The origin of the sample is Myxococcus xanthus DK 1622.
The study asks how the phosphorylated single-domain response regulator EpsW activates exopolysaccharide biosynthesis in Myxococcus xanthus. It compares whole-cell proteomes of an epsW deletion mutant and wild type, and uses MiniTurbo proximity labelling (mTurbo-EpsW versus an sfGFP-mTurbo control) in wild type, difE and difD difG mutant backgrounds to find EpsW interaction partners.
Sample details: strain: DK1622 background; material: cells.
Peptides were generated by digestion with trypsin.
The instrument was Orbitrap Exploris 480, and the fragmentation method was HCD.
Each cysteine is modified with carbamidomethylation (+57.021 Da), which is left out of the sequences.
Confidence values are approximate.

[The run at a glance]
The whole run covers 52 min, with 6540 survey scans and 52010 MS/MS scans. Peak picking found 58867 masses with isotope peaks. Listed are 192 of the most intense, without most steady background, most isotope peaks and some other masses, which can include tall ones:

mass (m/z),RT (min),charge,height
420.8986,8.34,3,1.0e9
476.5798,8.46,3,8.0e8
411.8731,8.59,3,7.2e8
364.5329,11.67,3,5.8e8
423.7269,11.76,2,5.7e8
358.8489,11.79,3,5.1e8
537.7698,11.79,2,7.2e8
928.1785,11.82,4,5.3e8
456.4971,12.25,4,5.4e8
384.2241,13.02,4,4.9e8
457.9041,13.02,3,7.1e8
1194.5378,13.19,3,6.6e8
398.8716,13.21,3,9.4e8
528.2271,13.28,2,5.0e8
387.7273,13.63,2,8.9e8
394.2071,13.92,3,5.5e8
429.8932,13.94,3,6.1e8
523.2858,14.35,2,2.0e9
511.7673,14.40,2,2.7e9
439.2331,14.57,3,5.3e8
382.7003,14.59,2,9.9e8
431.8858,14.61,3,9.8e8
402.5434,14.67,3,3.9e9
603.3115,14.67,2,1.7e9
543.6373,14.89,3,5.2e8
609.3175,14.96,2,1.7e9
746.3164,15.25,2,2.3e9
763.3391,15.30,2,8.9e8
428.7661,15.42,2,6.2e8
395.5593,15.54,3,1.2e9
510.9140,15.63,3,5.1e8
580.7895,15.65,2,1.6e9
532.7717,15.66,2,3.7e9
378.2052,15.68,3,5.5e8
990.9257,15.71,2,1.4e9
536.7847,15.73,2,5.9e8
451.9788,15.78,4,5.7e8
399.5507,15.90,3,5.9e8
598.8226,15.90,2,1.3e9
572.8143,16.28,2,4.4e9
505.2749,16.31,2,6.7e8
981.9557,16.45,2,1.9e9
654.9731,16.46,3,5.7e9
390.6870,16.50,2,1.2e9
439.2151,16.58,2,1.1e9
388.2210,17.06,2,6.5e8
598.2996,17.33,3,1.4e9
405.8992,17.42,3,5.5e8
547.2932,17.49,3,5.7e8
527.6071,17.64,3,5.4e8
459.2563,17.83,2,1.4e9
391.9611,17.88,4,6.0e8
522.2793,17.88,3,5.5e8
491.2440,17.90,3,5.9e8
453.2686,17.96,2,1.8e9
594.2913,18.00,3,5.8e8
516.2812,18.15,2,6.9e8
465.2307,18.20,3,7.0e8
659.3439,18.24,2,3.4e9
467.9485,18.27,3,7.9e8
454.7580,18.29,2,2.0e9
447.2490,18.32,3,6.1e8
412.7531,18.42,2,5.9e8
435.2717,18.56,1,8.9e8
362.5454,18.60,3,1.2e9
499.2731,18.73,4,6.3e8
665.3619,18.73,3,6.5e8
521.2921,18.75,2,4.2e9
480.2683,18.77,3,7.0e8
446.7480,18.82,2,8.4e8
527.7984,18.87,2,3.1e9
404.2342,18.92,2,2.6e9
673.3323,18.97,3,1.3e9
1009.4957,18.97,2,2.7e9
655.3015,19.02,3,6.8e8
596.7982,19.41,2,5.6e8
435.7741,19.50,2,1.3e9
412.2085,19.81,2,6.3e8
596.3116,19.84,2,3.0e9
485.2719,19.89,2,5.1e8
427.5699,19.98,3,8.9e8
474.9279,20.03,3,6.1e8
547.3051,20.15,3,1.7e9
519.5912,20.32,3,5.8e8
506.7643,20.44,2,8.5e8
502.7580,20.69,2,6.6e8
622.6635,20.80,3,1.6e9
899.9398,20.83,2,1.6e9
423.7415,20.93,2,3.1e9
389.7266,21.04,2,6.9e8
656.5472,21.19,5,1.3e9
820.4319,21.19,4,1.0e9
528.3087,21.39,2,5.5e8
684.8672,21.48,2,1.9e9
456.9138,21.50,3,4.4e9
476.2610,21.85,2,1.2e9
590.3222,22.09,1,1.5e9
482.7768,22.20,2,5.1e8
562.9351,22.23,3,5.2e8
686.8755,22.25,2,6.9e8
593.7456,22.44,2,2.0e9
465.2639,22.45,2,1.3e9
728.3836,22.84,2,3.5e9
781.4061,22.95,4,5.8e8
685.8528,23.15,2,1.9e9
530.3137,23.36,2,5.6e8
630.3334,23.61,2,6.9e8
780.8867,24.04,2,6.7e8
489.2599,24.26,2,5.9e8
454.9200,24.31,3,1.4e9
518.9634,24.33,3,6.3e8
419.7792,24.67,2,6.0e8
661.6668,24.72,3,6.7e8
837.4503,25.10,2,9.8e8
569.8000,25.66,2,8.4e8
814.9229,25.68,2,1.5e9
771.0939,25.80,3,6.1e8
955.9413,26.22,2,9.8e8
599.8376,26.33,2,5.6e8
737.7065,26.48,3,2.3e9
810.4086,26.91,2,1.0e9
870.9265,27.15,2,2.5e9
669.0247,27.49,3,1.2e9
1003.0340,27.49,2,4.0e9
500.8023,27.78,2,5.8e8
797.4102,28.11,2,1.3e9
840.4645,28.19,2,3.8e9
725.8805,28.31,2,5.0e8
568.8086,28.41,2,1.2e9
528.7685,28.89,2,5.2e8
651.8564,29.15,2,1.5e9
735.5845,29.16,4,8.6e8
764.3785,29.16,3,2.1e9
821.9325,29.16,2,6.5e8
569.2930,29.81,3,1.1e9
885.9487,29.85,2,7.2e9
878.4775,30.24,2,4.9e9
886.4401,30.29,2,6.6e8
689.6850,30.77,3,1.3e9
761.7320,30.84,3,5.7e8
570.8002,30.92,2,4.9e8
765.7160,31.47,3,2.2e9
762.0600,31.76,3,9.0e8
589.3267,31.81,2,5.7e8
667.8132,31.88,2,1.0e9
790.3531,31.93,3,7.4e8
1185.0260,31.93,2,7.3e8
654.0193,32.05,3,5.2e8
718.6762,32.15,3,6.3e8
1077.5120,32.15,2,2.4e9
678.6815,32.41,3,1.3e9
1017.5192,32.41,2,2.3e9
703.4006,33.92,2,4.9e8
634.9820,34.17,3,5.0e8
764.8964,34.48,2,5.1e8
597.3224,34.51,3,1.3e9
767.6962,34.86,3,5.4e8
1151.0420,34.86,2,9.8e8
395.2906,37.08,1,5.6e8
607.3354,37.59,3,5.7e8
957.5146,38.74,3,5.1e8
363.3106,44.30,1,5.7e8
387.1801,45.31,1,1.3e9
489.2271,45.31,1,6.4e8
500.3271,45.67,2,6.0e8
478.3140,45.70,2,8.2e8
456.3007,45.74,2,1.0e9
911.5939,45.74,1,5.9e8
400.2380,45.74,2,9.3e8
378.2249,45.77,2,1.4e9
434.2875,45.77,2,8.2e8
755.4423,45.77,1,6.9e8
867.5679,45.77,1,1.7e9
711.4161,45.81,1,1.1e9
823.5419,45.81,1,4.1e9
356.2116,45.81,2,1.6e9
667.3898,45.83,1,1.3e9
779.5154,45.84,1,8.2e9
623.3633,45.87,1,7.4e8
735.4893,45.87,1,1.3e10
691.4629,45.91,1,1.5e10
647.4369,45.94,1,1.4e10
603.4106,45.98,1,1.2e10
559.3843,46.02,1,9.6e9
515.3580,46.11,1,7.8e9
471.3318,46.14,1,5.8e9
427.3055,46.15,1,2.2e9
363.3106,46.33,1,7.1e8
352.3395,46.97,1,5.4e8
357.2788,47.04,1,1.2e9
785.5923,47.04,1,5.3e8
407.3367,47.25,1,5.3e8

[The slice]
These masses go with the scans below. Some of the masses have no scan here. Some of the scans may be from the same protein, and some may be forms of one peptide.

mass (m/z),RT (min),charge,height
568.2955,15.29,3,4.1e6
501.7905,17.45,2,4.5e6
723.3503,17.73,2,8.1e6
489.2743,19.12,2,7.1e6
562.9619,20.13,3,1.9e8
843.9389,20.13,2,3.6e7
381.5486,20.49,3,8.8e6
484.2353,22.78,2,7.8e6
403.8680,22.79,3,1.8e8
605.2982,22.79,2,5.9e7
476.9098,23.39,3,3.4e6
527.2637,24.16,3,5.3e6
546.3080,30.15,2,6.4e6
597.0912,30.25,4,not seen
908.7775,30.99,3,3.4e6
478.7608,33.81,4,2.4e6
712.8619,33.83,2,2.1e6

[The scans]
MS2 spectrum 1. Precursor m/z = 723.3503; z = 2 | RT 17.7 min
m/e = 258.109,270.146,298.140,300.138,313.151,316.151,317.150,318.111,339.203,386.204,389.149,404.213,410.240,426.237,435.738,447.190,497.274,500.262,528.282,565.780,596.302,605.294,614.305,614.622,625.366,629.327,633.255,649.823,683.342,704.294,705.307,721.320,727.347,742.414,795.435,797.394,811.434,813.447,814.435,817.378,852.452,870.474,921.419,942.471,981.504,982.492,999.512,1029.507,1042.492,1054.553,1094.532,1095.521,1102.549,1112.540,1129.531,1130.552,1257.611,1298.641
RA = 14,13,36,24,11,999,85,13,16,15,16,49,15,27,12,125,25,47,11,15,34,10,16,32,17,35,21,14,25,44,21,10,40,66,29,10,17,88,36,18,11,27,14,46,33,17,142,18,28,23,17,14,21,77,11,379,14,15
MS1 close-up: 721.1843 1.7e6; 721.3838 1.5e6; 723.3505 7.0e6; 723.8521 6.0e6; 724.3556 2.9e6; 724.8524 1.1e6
Putative IDs:
#1 TSKSPQLAGEMPAE (confidence 0.99)
Protein: Phosphoribosyl transferase domain protein (MXAN_1075, Q1DDD8)
Peak labels: internal-AGE at 258.109; y3-H2O at 298.140; internal-MPA at 300.138; internal-SPQ at 313.151; y3 at 316.151; internal-GEM at 318.111; internal-PQL at 339.203; b4-H2O at 386.204; internal-AGEM at 389.149; b4 at 404.213; internal-PQLA at 410.240; internal-SPQL at 426.237; b9++ at 435.738; y4 at 447.190; b10++ at 500.262; b11++ at 565.780; internal-PQLAGE at 596.302; b12-H2O++ at 605.294; b12++ at 614.305; b6 at 629.327; y6 at 633.255; b13++ at 649.823; y7 at 704.294; b7 at 742.414; b8-H2O at 795.435; b8 at 813.447; y8 at 817.378; b9-H2O at 852.452; b9 at 870.474; b10-H2O at 981.504; b10-NH3 at 982.492; b10 at 999.512; y10 at 1042.492; b11-H2O at 1112.540; y11 at 1129.531; b11 at 1130.552; y12 at 1257.611; b13 at 1298.641

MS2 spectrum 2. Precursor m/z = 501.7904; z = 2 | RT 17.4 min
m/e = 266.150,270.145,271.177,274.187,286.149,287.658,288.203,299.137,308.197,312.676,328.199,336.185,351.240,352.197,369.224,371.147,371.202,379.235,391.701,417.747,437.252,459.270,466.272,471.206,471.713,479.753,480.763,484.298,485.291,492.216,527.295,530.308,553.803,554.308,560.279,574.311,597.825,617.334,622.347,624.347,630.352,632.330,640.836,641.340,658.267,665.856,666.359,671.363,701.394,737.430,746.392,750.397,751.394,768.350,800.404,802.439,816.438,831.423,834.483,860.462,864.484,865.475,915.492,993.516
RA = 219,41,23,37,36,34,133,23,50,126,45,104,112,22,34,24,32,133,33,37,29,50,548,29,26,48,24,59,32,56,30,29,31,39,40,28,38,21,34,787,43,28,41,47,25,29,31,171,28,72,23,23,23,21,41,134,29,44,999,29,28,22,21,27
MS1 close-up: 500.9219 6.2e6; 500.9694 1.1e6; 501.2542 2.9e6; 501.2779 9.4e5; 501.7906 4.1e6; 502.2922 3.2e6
Putative IDs:
#1 APPLPASPPR (confidence 0.99)
Protein: Sigma-54 dependent transcriptional regulator, Fis family (MXAN_4020, Q1D574)
Peak labels: b3 at 266.150; internal-PPL at 308.197; y6++ at 312.676; a4 at 351.240; y3-NH3 at 352.197; y3 at 369.224; b4 at 379.235; y8++ at 417.747; y9++ at 466.272; y5 at 527.295; y6 at 624.347; y7 at 737.430; y8 at 834.483

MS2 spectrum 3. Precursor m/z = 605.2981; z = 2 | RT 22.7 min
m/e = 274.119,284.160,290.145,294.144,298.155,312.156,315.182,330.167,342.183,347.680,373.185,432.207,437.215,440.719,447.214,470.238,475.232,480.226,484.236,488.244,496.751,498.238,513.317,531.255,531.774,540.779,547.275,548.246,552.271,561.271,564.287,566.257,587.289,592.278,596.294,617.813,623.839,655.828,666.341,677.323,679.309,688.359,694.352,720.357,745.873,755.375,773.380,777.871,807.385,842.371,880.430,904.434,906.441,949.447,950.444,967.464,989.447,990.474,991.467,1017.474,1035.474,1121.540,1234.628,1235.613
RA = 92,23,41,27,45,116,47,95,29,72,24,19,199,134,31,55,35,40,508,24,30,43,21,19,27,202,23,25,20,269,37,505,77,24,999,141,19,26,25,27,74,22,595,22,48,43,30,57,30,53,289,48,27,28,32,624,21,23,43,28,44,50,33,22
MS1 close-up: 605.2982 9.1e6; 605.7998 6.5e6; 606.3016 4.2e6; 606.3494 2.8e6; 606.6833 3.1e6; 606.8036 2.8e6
Putative IDs:
#1 ELSWKEFDR (confidence 0.99)
Protein: Phosphoribosyl transferase domain protein (MXAN_1075, Q1DDD8)
Peak labels: internal-SW at 274.119; y2 at 290.145; b3-H2O at 312.156; internal-WK at 315.182; b3 at 330.167; y5++ at 347.680; y6-NH3++ at 432.207; y3 at 437.215; y6++ at 440.719; y7-H2O++ at 475.232; y7++ at 484.236; b4-H2O at 498.238; internal-SWKE at 531.255; y8-H2O++ at 531.774; y8++ at 540.779; y4-H2O at 548.246; y4 at 566.257; precursor-H2O++ at 596.294; y5-NH3 at 677.323; y5 at 694.352; b6-H2O at 755.375; b6 at 773.380; y6 at 880.430; y7-H2O at 949.447; y7-NH3 at 950.444; y7 at 967.464; b8-H2O at 1017.474; b8 at 1035.474

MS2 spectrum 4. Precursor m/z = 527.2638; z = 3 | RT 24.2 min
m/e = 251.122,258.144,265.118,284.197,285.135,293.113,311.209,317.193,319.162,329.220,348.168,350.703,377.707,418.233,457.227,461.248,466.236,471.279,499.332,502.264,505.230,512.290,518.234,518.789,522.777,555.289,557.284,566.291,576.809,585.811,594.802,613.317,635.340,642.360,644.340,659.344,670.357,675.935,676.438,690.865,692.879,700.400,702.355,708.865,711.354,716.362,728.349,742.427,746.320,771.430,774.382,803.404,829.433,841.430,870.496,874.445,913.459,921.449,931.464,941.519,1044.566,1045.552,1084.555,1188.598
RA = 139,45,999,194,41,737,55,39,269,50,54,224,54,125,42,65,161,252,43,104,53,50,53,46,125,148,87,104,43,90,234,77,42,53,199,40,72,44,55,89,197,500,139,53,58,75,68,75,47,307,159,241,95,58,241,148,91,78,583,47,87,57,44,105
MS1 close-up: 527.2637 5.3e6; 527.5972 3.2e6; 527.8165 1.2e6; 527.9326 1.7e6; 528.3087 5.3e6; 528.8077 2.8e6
Putative IDs:
#1 YEVGSLGATFHVN[Deamidated]GK (confidence 0.95)
Protein: Sigma-54 dependent transcriptional regulator, Fis family (MXAN_4020, Q1D574)
Peak labels: internal-GSL at 258.144; a2 at 265.118; internal-FH at 285.135; b2 at 293.113; y3 at 319.162; y4 at 418.233; y9-H2O++ at 457.227; y9++ at 466.236; b5-H2O at 518.234; y10++ at 522.777; y5 at 555.289; y11-H2O++ at 557.284; y11++ at 566.291; y12++ at 594.802; y13-H2O++ at 635.340; y13++ at 644.340; y6 at 702.355; y14++ at 708.865; y7 at 803.404; y8 at 874.445; y9-H2O at 913.459; y9 at 931.464; y12 at 1188.598

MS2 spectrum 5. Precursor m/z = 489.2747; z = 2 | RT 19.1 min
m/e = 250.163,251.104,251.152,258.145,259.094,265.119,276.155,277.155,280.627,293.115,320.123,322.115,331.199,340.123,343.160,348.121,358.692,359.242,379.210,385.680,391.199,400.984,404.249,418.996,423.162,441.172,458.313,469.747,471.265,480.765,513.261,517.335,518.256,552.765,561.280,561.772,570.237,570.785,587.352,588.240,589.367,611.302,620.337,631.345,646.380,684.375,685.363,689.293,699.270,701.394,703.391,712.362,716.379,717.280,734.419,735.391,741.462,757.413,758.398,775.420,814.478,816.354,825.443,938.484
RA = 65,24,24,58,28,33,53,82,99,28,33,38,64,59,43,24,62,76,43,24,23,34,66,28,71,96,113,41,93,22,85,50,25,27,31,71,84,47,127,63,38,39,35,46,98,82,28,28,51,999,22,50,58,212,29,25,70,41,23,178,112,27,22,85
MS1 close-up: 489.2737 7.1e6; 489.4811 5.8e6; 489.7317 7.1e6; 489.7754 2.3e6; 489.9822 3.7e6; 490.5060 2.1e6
Putative IDs:
#1 YINEVLAR (confidence 0.99)
Protein: Sigma-54 dependent transcriptional regulator, Fis family (MXAN_4020, Q1D574)
Peak labels: b2 at 277.155; internal-NEV at 343.160; y3 at 359.242; b3 at 391.199; y4 at 458.313; precursor-NH3++ at 480.765; y5 at 587.352; y6-NH3 at 684.375; y6 at 701.394; y7 at 814.478
Likely interfering peptide: DSHTFEVNSYEELKEK (4+, m/z 489.48): y2 at 276.155; b3 at 340.123; y3 at 404.249; b4 at 441.172; y4 at 517.335; b5 at 588.240; y5 at 646.380; b6 at 717.280; y6 at 775.420; b7 at 816.354; y7 at 938.484

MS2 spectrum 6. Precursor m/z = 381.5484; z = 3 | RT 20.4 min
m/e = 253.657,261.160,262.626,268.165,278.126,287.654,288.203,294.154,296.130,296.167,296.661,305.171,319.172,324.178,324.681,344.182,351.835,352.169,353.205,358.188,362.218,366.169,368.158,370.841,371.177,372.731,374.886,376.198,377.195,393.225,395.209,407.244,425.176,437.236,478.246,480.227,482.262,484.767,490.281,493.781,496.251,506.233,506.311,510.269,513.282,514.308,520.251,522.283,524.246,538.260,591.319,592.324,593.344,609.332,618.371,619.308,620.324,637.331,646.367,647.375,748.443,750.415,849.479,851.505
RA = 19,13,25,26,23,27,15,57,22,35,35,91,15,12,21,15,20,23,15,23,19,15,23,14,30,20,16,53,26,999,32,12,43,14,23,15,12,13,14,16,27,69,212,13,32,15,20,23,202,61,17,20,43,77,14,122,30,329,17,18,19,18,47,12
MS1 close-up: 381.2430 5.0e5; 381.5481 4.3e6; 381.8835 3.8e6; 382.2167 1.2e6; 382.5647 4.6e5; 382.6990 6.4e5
Putative IDs:
#1 VGHTELIFAR (confidence 0.50)
#2 VGHTELLFAR (confidence 0.50)
Protein: Sigma-54 dependent transcriptional regulator, Fis family (MXAN_4020, Q1D574)
Peak labels for the leading candidate: y4++ at 253.657; internal-IF at 261.160; b5++ at 262.626; b3 at 294.154; b6++ at 319.172; internal-TEL at 344.182; internal-HTE at 368.158; y3-NH3 at 376.198; b4-H2O at 377.195; y3 at 393.225; b4 at 395.209; internal-GHTE at 425.176; b9++ at 484.767; y8++ at 493.781; a5 at 496.251; b5-H2O at 506.233; y4 at 506.311; y9-H2O++ at 513.282; y9++ at 522.283; b5 at 524.246; a6 at 609.332; b6-H2O at 619.308; b6 at 637.331; y6 at 748.443; b7 at 750.415; y7 at 849.479

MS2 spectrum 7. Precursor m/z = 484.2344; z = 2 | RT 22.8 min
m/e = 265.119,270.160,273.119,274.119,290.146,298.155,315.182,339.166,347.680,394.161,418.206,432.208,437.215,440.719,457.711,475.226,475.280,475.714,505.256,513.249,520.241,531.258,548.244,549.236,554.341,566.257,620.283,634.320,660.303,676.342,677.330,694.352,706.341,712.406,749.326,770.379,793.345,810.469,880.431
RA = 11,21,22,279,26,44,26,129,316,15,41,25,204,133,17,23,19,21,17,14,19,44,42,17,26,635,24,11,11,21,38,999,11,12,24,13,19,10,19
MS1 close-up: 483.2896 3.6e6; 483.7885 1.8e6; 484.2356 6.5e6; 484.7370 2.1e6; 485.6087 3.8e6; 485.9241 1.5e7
Against scan 3, this peptide measures about 242.13 Da lighter. The two peak together, so the shorter may have broken off the longer in the ion source. Recurring here: scan 3's y2, y3, y4, y5, y5++, y6 and y6++. Shifted by that mass: that scan's b6 to 531.258 (b4 here), b8 to 793.345 (b6 here).
Putative IDs:
#1 SWKEFDR (confidence 0.99)
Protein: Phosphoribosyl transferase domain protein (MXAN_1075, Q1DDD8)
Peak labels: y2-NH3 at 273.119; b2 at 274.119; y2 at 290.146; internal-WK at 315.182; y5-NH3++ at 339.166; y5++ at 347.680; y6-NH3++ at 432.208; y3 at 437.215; y6++ at 440.719; precursor-H2O++ at 475.226; b4-H2O at 513.249; internal-KEFD at 520.241; b4 at 531.258; y4-H2O at 548.244; y4-NH3 at 549.236; y4 at 566.257; y5-H2O at 676.342; y5-NH3 at 677.330; y5 at 694.352; b6 at 793.345; y6 at 880.431

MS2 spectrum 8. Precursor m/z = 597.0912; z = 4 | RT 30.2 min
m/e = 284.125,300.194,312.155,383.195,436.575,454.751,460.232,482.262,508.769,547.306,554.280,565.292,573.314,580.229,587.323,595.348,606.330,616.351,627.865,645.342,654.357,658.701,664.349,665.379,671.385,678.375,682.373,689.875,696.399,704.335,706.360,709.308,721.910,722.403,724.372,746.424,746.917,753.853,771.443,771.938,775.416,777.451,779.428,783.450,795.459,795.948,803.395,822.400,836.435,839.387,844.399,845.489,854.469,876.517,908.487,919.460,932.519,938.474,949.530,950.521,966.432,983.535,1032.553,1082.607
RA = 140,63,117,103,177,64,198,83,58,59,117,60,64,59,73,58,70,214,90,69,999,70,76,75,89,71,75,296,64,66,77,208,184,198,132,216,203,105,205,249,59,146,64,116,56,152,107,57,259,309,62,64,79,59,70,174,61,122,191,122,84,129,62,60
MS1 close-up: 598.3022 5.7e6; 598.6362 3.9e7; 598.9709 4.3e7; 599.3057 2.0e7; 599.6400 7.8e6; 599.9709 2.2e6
Putative IDs:
#1 LVSIPADVVLAPQVEAPRQPTGK (confidence 0.90)
Protein: Phosphoribosyl transferase domain protein (MXAN_1075, Q1DDD8)
Peak labels: internal-PAD at 284.125; b3 at 300.194; internal-PADV at 383.195; y12+++ at 436.575; internal-PADVV at 482.262; internal-PADVVL at 595.348; y12-H2O++ at 645.342; y12++ at 654.357; b7-H2O at 678.375; y13++ at 689.875; b7 at 696.399; y14++ at 746.424; b8-H2O at 777.451; y7 at 783.450; b8 at 795.459; y15++ at 795.948; y16++ at 845.489; y8 at 854.469; b9-H2O at 876.517; y9 at 983.535; y10 at 1082.607

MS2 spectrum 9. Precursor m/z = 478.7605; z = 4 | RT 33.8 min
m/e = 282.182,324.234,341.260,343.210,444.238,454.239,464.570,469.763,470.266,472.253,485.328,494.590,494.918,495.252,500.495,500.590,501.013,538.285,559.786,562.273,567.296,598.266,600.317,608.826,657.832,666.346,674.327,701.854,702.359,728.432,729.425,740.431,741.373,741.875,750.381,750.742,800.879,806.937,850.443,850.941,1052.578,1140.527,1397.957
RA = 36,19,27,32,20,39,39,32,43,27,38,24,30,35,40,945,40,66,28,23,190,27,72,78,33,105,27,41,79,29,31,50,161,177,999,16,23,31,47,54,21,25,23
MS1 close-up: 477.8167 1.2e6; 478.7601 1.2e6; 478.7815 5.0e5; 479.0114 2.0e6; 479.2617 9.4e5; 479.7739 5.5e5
Putative IDs:
#1 LVSIPADVVLAPQVEAPR and a calcium ion in place of two protons (+37.947 Da), position not fixed by the fragments (confidence 0.40)
Protein: Phosphoribosyl transferase domain protein (MXAN_1075, Q1DDD8), if the peptide is right
Peak labels: b3-H2O at 282.182; y3 at 343.210; y11-NH3++ at 600.317; y11++ at 608.826; y12-NH3++ at 657.832; y12++ at 666.346; y13++ at 701.854; y14-H2O++ at 741.373; y14-NH3++ at 741.875; y14++ at 750.381; y15++ at 806.937; y16++ at 850.443; y16++ M+1 at 850.941

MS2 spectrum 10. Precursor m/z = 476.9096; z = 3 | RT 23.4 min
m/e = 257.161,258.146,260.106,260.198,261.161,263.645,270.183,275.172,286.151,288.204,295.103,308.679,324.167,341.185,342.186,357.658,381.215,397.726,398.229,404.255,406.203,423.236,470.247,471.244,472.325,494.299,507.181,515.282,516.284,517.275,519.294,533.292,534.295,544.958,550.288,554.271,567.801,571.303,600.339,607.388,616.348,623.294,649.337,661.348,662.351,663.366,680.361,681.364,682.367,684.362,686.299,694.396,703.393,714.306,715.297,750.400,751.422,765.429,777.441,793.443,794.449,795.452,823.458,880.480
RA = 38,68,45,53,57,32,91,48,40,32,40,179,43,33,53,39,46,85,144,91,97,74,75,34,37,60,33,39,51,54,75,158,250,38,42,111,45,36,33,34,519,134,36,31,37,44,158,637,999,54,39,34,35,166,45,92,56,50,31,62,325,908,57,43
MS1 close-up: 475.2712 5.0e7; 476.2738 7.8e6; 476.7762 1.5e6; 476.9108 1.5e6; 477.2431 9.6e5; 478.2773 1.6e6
Putative IDs:
#1 VHSVMCVPLMQK (confidence 0.99)
Protein: Sigma-54 dependent transcriptional regulator, Fis family (MXAN_4020, Q1D574)
Peak labels: y2-H2O at 257.161; y2-NH3 at 258.146; y2 at 275.172; y5++ at 308.679; b3 at 324.167; b6++ at 357.658; b4 at 423.236; y4 at 519.294; b5 at 554.271; y5 at 616.348; b6 at 714.306

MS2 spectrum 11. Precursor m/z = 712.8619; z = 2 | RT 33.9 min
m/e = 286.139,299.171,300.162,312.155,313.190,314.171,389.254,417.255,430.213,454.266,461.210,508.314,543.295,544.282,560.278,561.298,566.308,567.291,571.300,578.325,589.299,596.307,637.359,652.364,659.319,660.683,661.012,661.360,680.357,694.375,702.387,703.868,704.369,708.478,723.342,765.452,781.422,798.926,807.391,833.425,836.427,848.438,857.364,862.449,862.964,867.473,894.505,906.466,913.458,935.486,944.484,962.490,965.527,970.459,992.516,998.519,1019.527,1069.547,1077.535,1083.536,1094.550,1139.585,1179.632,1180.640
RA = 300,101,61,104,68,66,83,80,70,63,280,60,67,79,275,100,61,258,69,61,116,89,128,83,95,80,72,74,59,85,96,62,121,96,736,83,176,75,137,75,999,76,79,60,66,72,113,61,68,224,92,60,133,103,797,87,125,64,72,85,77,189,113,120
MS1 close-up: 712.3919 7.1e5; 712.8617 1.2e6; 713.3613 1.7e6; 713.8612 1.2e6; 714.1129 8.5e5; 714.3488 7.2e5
Putative IDs:
#1 GDLFGVLYVGNDR (confidence 0.99)
Protein: Sigma-54 dependent transcriptional regulator, Fis family (MXAN_4020, Q1D574)
Peak labels: b3 at 286.139; y4 at 461.210; y5 at 560.278; b6 at 589.299; b7 at 702.387; y6 at 723.342; y7 at 836.427; y8 at 935.486; y9 at 992.516; y10 at 1139.585

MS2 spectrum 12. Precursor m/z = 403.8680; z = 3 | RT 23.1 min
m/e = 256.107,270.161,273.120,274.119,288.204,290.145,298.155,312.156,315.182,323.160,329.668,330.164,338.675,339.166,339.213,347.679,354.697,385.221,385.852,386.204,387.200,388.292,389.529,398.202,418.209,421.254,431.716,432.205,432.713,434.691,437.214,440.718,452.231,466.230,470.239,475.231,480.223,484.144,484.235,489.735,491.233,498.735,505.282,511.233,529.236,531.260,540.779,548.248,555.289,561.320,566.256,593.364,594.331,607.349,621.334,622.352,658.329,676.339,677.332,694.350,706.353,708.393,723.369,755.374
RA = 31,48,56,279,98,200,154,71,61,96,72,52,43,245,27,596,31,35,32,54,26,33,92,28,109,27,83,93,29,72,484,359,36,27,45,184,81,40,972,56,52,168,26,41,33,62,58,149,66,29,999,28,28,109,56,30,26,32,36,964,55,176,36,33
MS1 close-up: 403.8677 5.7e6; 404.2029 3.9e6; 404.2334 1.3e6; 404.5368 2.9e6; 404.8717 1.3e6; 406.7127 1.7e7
Same neutral mass as scan 3, in a different charge state and at about the same time. Recurring here: scan 3's y2, y3, y4, y5, y5++, y6++, y7++ and y8++.
Putative IDs:
#1 ELSWKEFDR (confidence 0.99)
Protein: Phosphoribosyl transferase domain protein (MXAN_1075, Q1DDD8)
Peak labels: internal-SW-H2O at 256.107; y2-NH3 at 273.120; internal-SW at 274.119; y2 at 290.145; b3-H2O at 312.156; internal-WK at 315.182; y7+++ at 323.160; b3 at 330.164; y5-H2O++ at 338.675; y5-NH3++ at 339.166; y5++ at 347.679; internal-LSW at 387.200; y6-H2O++ at 431.716; y6-NH3++ at 432.205; y3 at 437.214; y6++ at 440.718; y7-H2O++ at 475.231; y7++ at 484.235; y8++ at 540.779; y4-H2O at 548.248; y4 at 566.256; y5-H2O at 676.339; y5 at 694.350; b6-H2O at 755.374

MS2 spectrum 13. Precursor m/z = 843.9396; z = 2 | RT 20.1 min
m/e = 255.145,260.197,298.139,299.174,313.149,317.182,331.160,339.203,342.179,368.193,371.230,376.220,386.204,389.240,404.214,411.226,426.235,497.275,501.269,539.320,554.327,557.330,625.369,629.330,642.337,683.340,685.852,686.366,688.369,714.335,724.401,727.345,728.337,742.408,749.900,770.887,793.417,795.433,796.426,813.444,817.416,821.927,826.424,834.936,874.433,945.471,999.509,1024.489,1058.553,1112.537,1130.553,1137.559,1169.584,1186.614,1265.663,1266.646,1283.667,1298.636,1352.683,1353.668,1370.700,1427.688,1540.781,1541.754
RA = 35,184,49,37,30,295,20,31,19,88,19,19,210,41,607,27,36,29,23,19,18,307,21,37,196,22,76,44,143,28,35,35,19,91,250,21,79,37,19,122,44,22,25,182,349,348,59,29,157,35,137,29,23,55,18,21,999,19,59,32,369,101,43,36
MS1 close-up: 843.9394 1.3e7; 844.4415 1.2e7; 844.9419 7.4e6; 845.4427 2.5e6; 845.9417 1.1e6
Compared with scan 1, this peptide measures about 241.18 Da heavier. Recurring here: scan 1's b4, b6, b7, b8, b10, b11 and b13. Shifted by that mass: that scan's y3 to 557.330 (y5 here), y4 to 688.369 (y6 here), y6 to 874.433 (y8 here), y7 to 945.471 (y9 here), y8 to 1058.553 (y10 here).
Putative IDs:
#1 TSKSPQLAGEMPAELK (confidence 0.99)
Protein: Phosphoribosyl transferase domain protein (MXAN_1075, Q1DDD8)
Peak labels: y2 at 260.197; internal-PAE at 298.139; b3-H2O at 299.174; internal-SPQ at 313.149; b3 at 317.182; internal-PQL at 339.203; y3-H2O at 371.230; a4 at 376.220; b4-H2O at 386.204; y3 at 389.240; b4 at 404.214; internal-PAEL at 411.226; internal-SPQL at 426.235; b5 at 501.269; y5-H2O at 539.320; y5 at 557.330; b6 at 629.330; y12++ at 642.337; y13++ at 685.852; y6 at 688.369; b7-H2O at 724.401; b7 at 742.408; y14++ at 749.900; b15++ at 770.887; y15++ at 793.417; b8-H2O at 795.433; b8-NH3 at 796.426; b8 at 813.444; y7 at 817.416; precursor-H2O++ at 834.936; y8 at 874.433; y9 at 945.471; b10 at 999.509; y10 at 1058.553; b11-H2O at 1112.537; b11 at 1130.553; y11-NH3 at 1169.584; y11 at 1186.614; y12-H2O at 1265.663; y12-NH3 at 1266.646; y12 at 1283.667; b13 at 1298.636; y13-H2O at 1352.683; y13-NH3 at 1353.668; y13 at 1370.700; b14 at 1427.688; b15 at 1540.781

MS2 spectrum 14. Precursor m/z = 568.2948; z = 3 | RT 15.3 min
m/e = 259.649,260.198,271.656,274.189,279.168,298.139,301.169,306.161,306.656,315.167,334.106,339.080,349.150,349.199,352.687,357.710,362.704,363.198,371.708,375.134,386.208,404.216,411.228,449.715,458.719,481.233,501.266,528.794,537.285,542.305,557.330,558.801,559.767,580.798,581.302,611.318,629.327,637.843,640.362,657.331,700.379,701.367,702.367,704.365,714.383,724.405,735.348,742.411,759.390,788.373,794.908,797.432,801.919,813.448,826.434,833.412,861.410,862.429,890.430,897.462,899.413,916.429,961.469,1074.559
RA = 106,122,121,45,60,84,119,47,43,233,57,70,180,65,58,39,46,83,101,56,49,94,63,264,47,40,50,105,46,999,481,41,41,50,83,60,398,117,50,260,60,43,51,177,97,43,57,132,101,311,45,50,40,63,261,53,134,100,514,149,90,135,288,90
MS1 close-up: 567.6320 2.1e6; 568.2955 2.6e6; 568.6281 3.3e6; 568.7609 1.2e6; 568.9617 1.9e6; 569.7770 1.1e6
Relative to scan 13, this peptide measures about 16.00 Da heavier. Recurring here: that scan's b4, b5, b6, b7, b8, y2 and y5. Moved by the same mass: that scan's y6 to 704.365, y7 to 833.412, y8 to 890.430, y9 to 961.469, y10 to 1074.559.
Putative IDs:
#1 TSKSPQLAGEM[Oxidation]PAELK (confidence 0.99)
Protein: Phosphoribosyl transferase domain protein (MXAN_1075, Q1DDD8)
Peak labels: y2 at 260.198; y5++ at 279.168; internal-PAE at 298.139; b6-H2O++ at 306.161; b6-NH3++ at 306.656; b6++ at 315.167; internal-GEM[Oxidation] at 334.106; y6++ at 352.687; b7-H2O++ at 362.704; b7-NH3++ at 363.198; b7++ at 371.708; b4-H2O at 386.208; b4 at 404.216; y9++ at 481.233; b5 at 501.266; y5 at 557.330; b6-H2O at 611.318; b6 at 629.327; y6 at 704.365; b7-H2O at 724.405; b7 at 742.411; b8 at 813.448; y8-CH4SO at 826.434; y7 at 833.412; y8 at 890.430; y9 at 961.469; y10 at 1074.559
Likely interfering peptide: GYQMDPGNVR (2+, m/z 568.76): y2 at 274.189; b3 at 349.150; y5 at 542.305; y6 at 657.331; y7 at 788.373; y8 at 916.429

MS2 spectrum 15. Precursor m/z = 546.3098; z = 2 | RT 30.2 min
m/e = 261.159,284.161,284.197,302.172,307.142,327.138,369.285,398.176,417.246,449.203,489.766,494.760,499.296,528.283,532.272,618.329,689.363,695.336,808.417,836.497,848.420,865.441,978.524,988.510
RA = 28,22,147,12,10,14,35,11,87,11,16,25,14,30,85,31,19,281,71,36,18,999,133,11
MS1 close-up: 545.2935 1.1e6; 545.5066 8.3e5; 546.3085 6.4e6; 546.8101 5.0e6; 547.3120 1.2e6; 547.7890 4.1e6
Putative IDs:
#1 LLGLYDLER (confidence 0.99)
Protein: Sigma-54 dependent transcriptional regulator, Fis family (MXAN_4020, Q1D574)
Peak labels: b3 at 284.197; y3 at 417.246; internal-GLYD at 449.203; y8++ at 489.766; y4 at 532.272; y5 at 695.336; y6 at 808.417; y7-NH3 at 848.420; y7 at 865.441; y8 at 978.524

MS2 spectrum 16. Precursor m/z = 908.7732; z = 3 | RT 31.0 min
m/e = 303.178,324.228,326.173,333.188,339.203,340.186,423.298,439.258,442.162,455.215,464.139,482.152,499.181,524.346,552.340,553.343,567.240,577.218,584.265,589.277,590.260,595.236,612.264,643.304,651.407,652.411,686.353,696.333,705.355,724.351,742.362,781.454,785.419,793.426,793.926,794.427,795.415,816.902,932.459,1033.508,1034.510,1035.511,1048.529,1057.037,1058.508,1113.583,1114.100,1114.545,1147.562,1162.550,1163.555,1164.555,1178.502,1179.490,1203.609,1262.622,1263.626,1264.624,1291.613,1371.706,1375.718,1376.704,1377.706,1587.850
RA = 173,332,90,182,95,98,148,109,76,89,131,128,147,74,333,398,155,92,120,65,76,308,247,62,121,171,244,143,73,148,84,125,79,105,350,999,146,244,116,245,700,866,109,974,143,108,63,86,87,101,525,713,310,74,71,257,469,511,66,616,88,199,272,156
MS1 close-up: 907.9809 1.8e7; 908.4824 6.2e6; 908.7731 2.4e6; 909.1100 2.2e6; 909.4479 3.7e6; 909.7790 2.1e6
Putative IDs:
#1 GPDNDIPLEDTSVPASALHVTFDGTR (confidence 0.90)
Protein: Sigma-54 dependent transcriptional regulator, Fis family (MXAN_4020, Q1D574)
Peak labels: internal-IPL at 324.228; internal-DIP at 326.173; y3 at 333.188; internal-PLE at 340.186; internal-DIPL at 439.258; internal-PLED at 455.215; b5-NH3 at 482.152; b5 at 499.181; a6 at 584.265; b6-NH3 at 595.236; b6 at 612.264; y13++ at 686.353; y6 at 696.333; y7 at 795.415; y8 at 932.459; y20-NH3++ at 1048.529; y20++ at 1057.037; y21++ at 1113.583; y11 at 1203.609; y13 at 1371.706

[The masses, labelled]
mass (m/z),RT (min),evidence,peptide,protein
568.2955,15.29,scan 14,TSKSPQLAGEM[Oxidation]PAELK,Phosphoribosyl transferase domain protein (Q1DDD8)
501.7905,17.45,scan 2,APPLPASPPR,"Sigma-54 dependent transcriptional regulator, Fis family (Q1D574)"
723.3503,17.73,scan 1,TSKSPQLAGEMPAE,Phosphoribosyl transferase domain protein (Q1DDD8)
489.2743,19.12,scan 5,YINEVLAR,"Sigma-54 dependent transcriptional regulator, Fis family (Q1D574)"
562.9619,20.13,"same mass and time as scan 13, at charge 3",TSKSPQLAGEMPAELK,Phosphoribosyl transferase domain protein (Q1DDD8)
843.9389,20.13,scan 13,TSKSPQLAGEMPAELK,Phosphoribosyl transferase domain protein (Q1DDD8)
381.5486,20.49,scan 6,VGHTELIFAR (I or L uncertain),"Sigma-54 dependent transcriptional regulator, Fis family (Q1D574)"
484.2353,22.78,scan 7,SWKEFDR,Phosphoribosyl transferase domain protein (Q1DDD8)
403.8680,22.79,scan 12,ELSWKEFDR,Phosphoribosyl transferase domain protein (Q1DDD8)
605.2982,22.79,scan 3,ELSWKEFDR,Phosphoribosyl transferase domain protein (Q1DDD8)
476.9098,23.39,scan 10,VHSVMCVPLMQK,"Sigma-54 dependent transcriptional regulator, Fis family (Q1D574)"
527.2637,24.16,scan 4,YEVGSLGATFHVN[Deamidated]GK,"Sigma-54 dependent transcriptional regulator, Fis family (Q1D574)"
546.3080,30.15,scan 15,LLGLYDLER,"Sigma-54 dependent transcriptional regulator, Fis family (Q1D574)"
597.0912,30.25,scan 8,LVSIPADVVLAPQVEAPRQPTGK,Phosphoribosyl transferase domain protein (Q1DDD8)
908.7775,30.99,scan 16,GPDNDIPLEDTSVPASALHVTFDGTR,"Sigma-54 dependent transcriptional regulator, Fis family (Q1D574)"
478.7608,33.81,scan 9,"LVSIPADVVLAPQVEAPR, carrying a calcium ion in place of two protons (+37.947 Da) at an undetermined site (only a guess)","Phosphoribosyl transferase domain protein (Q1DDD8), if the peptide is right"
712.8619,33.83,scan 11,GDLFGVLYVGNDR,"Sigma-54 dependent transcriptional regulator, Fis family (Q1D574)"

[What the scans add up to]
- Scans 1, 3, 7, 8, 12, 13 and 14: 5 peptides of Phosphoribosyl transferase domain protein (MXAN_1075, Q1DDD8). These scans cover residues 48-70, 84-92 and 151-166 of its 247 residues. Scan 9 may belong here too.
- Scans 2, 4, 5, 6, 10, 11, 15 and 16: 8 peptides of Sigma-54 dependent transcriptional regulator, Fis family (MXAN_4020, Q1D574). These scans cover residues 28-68, 83-92, 98-107, 143-151, 238-262 and 579-586 of its 630 residues.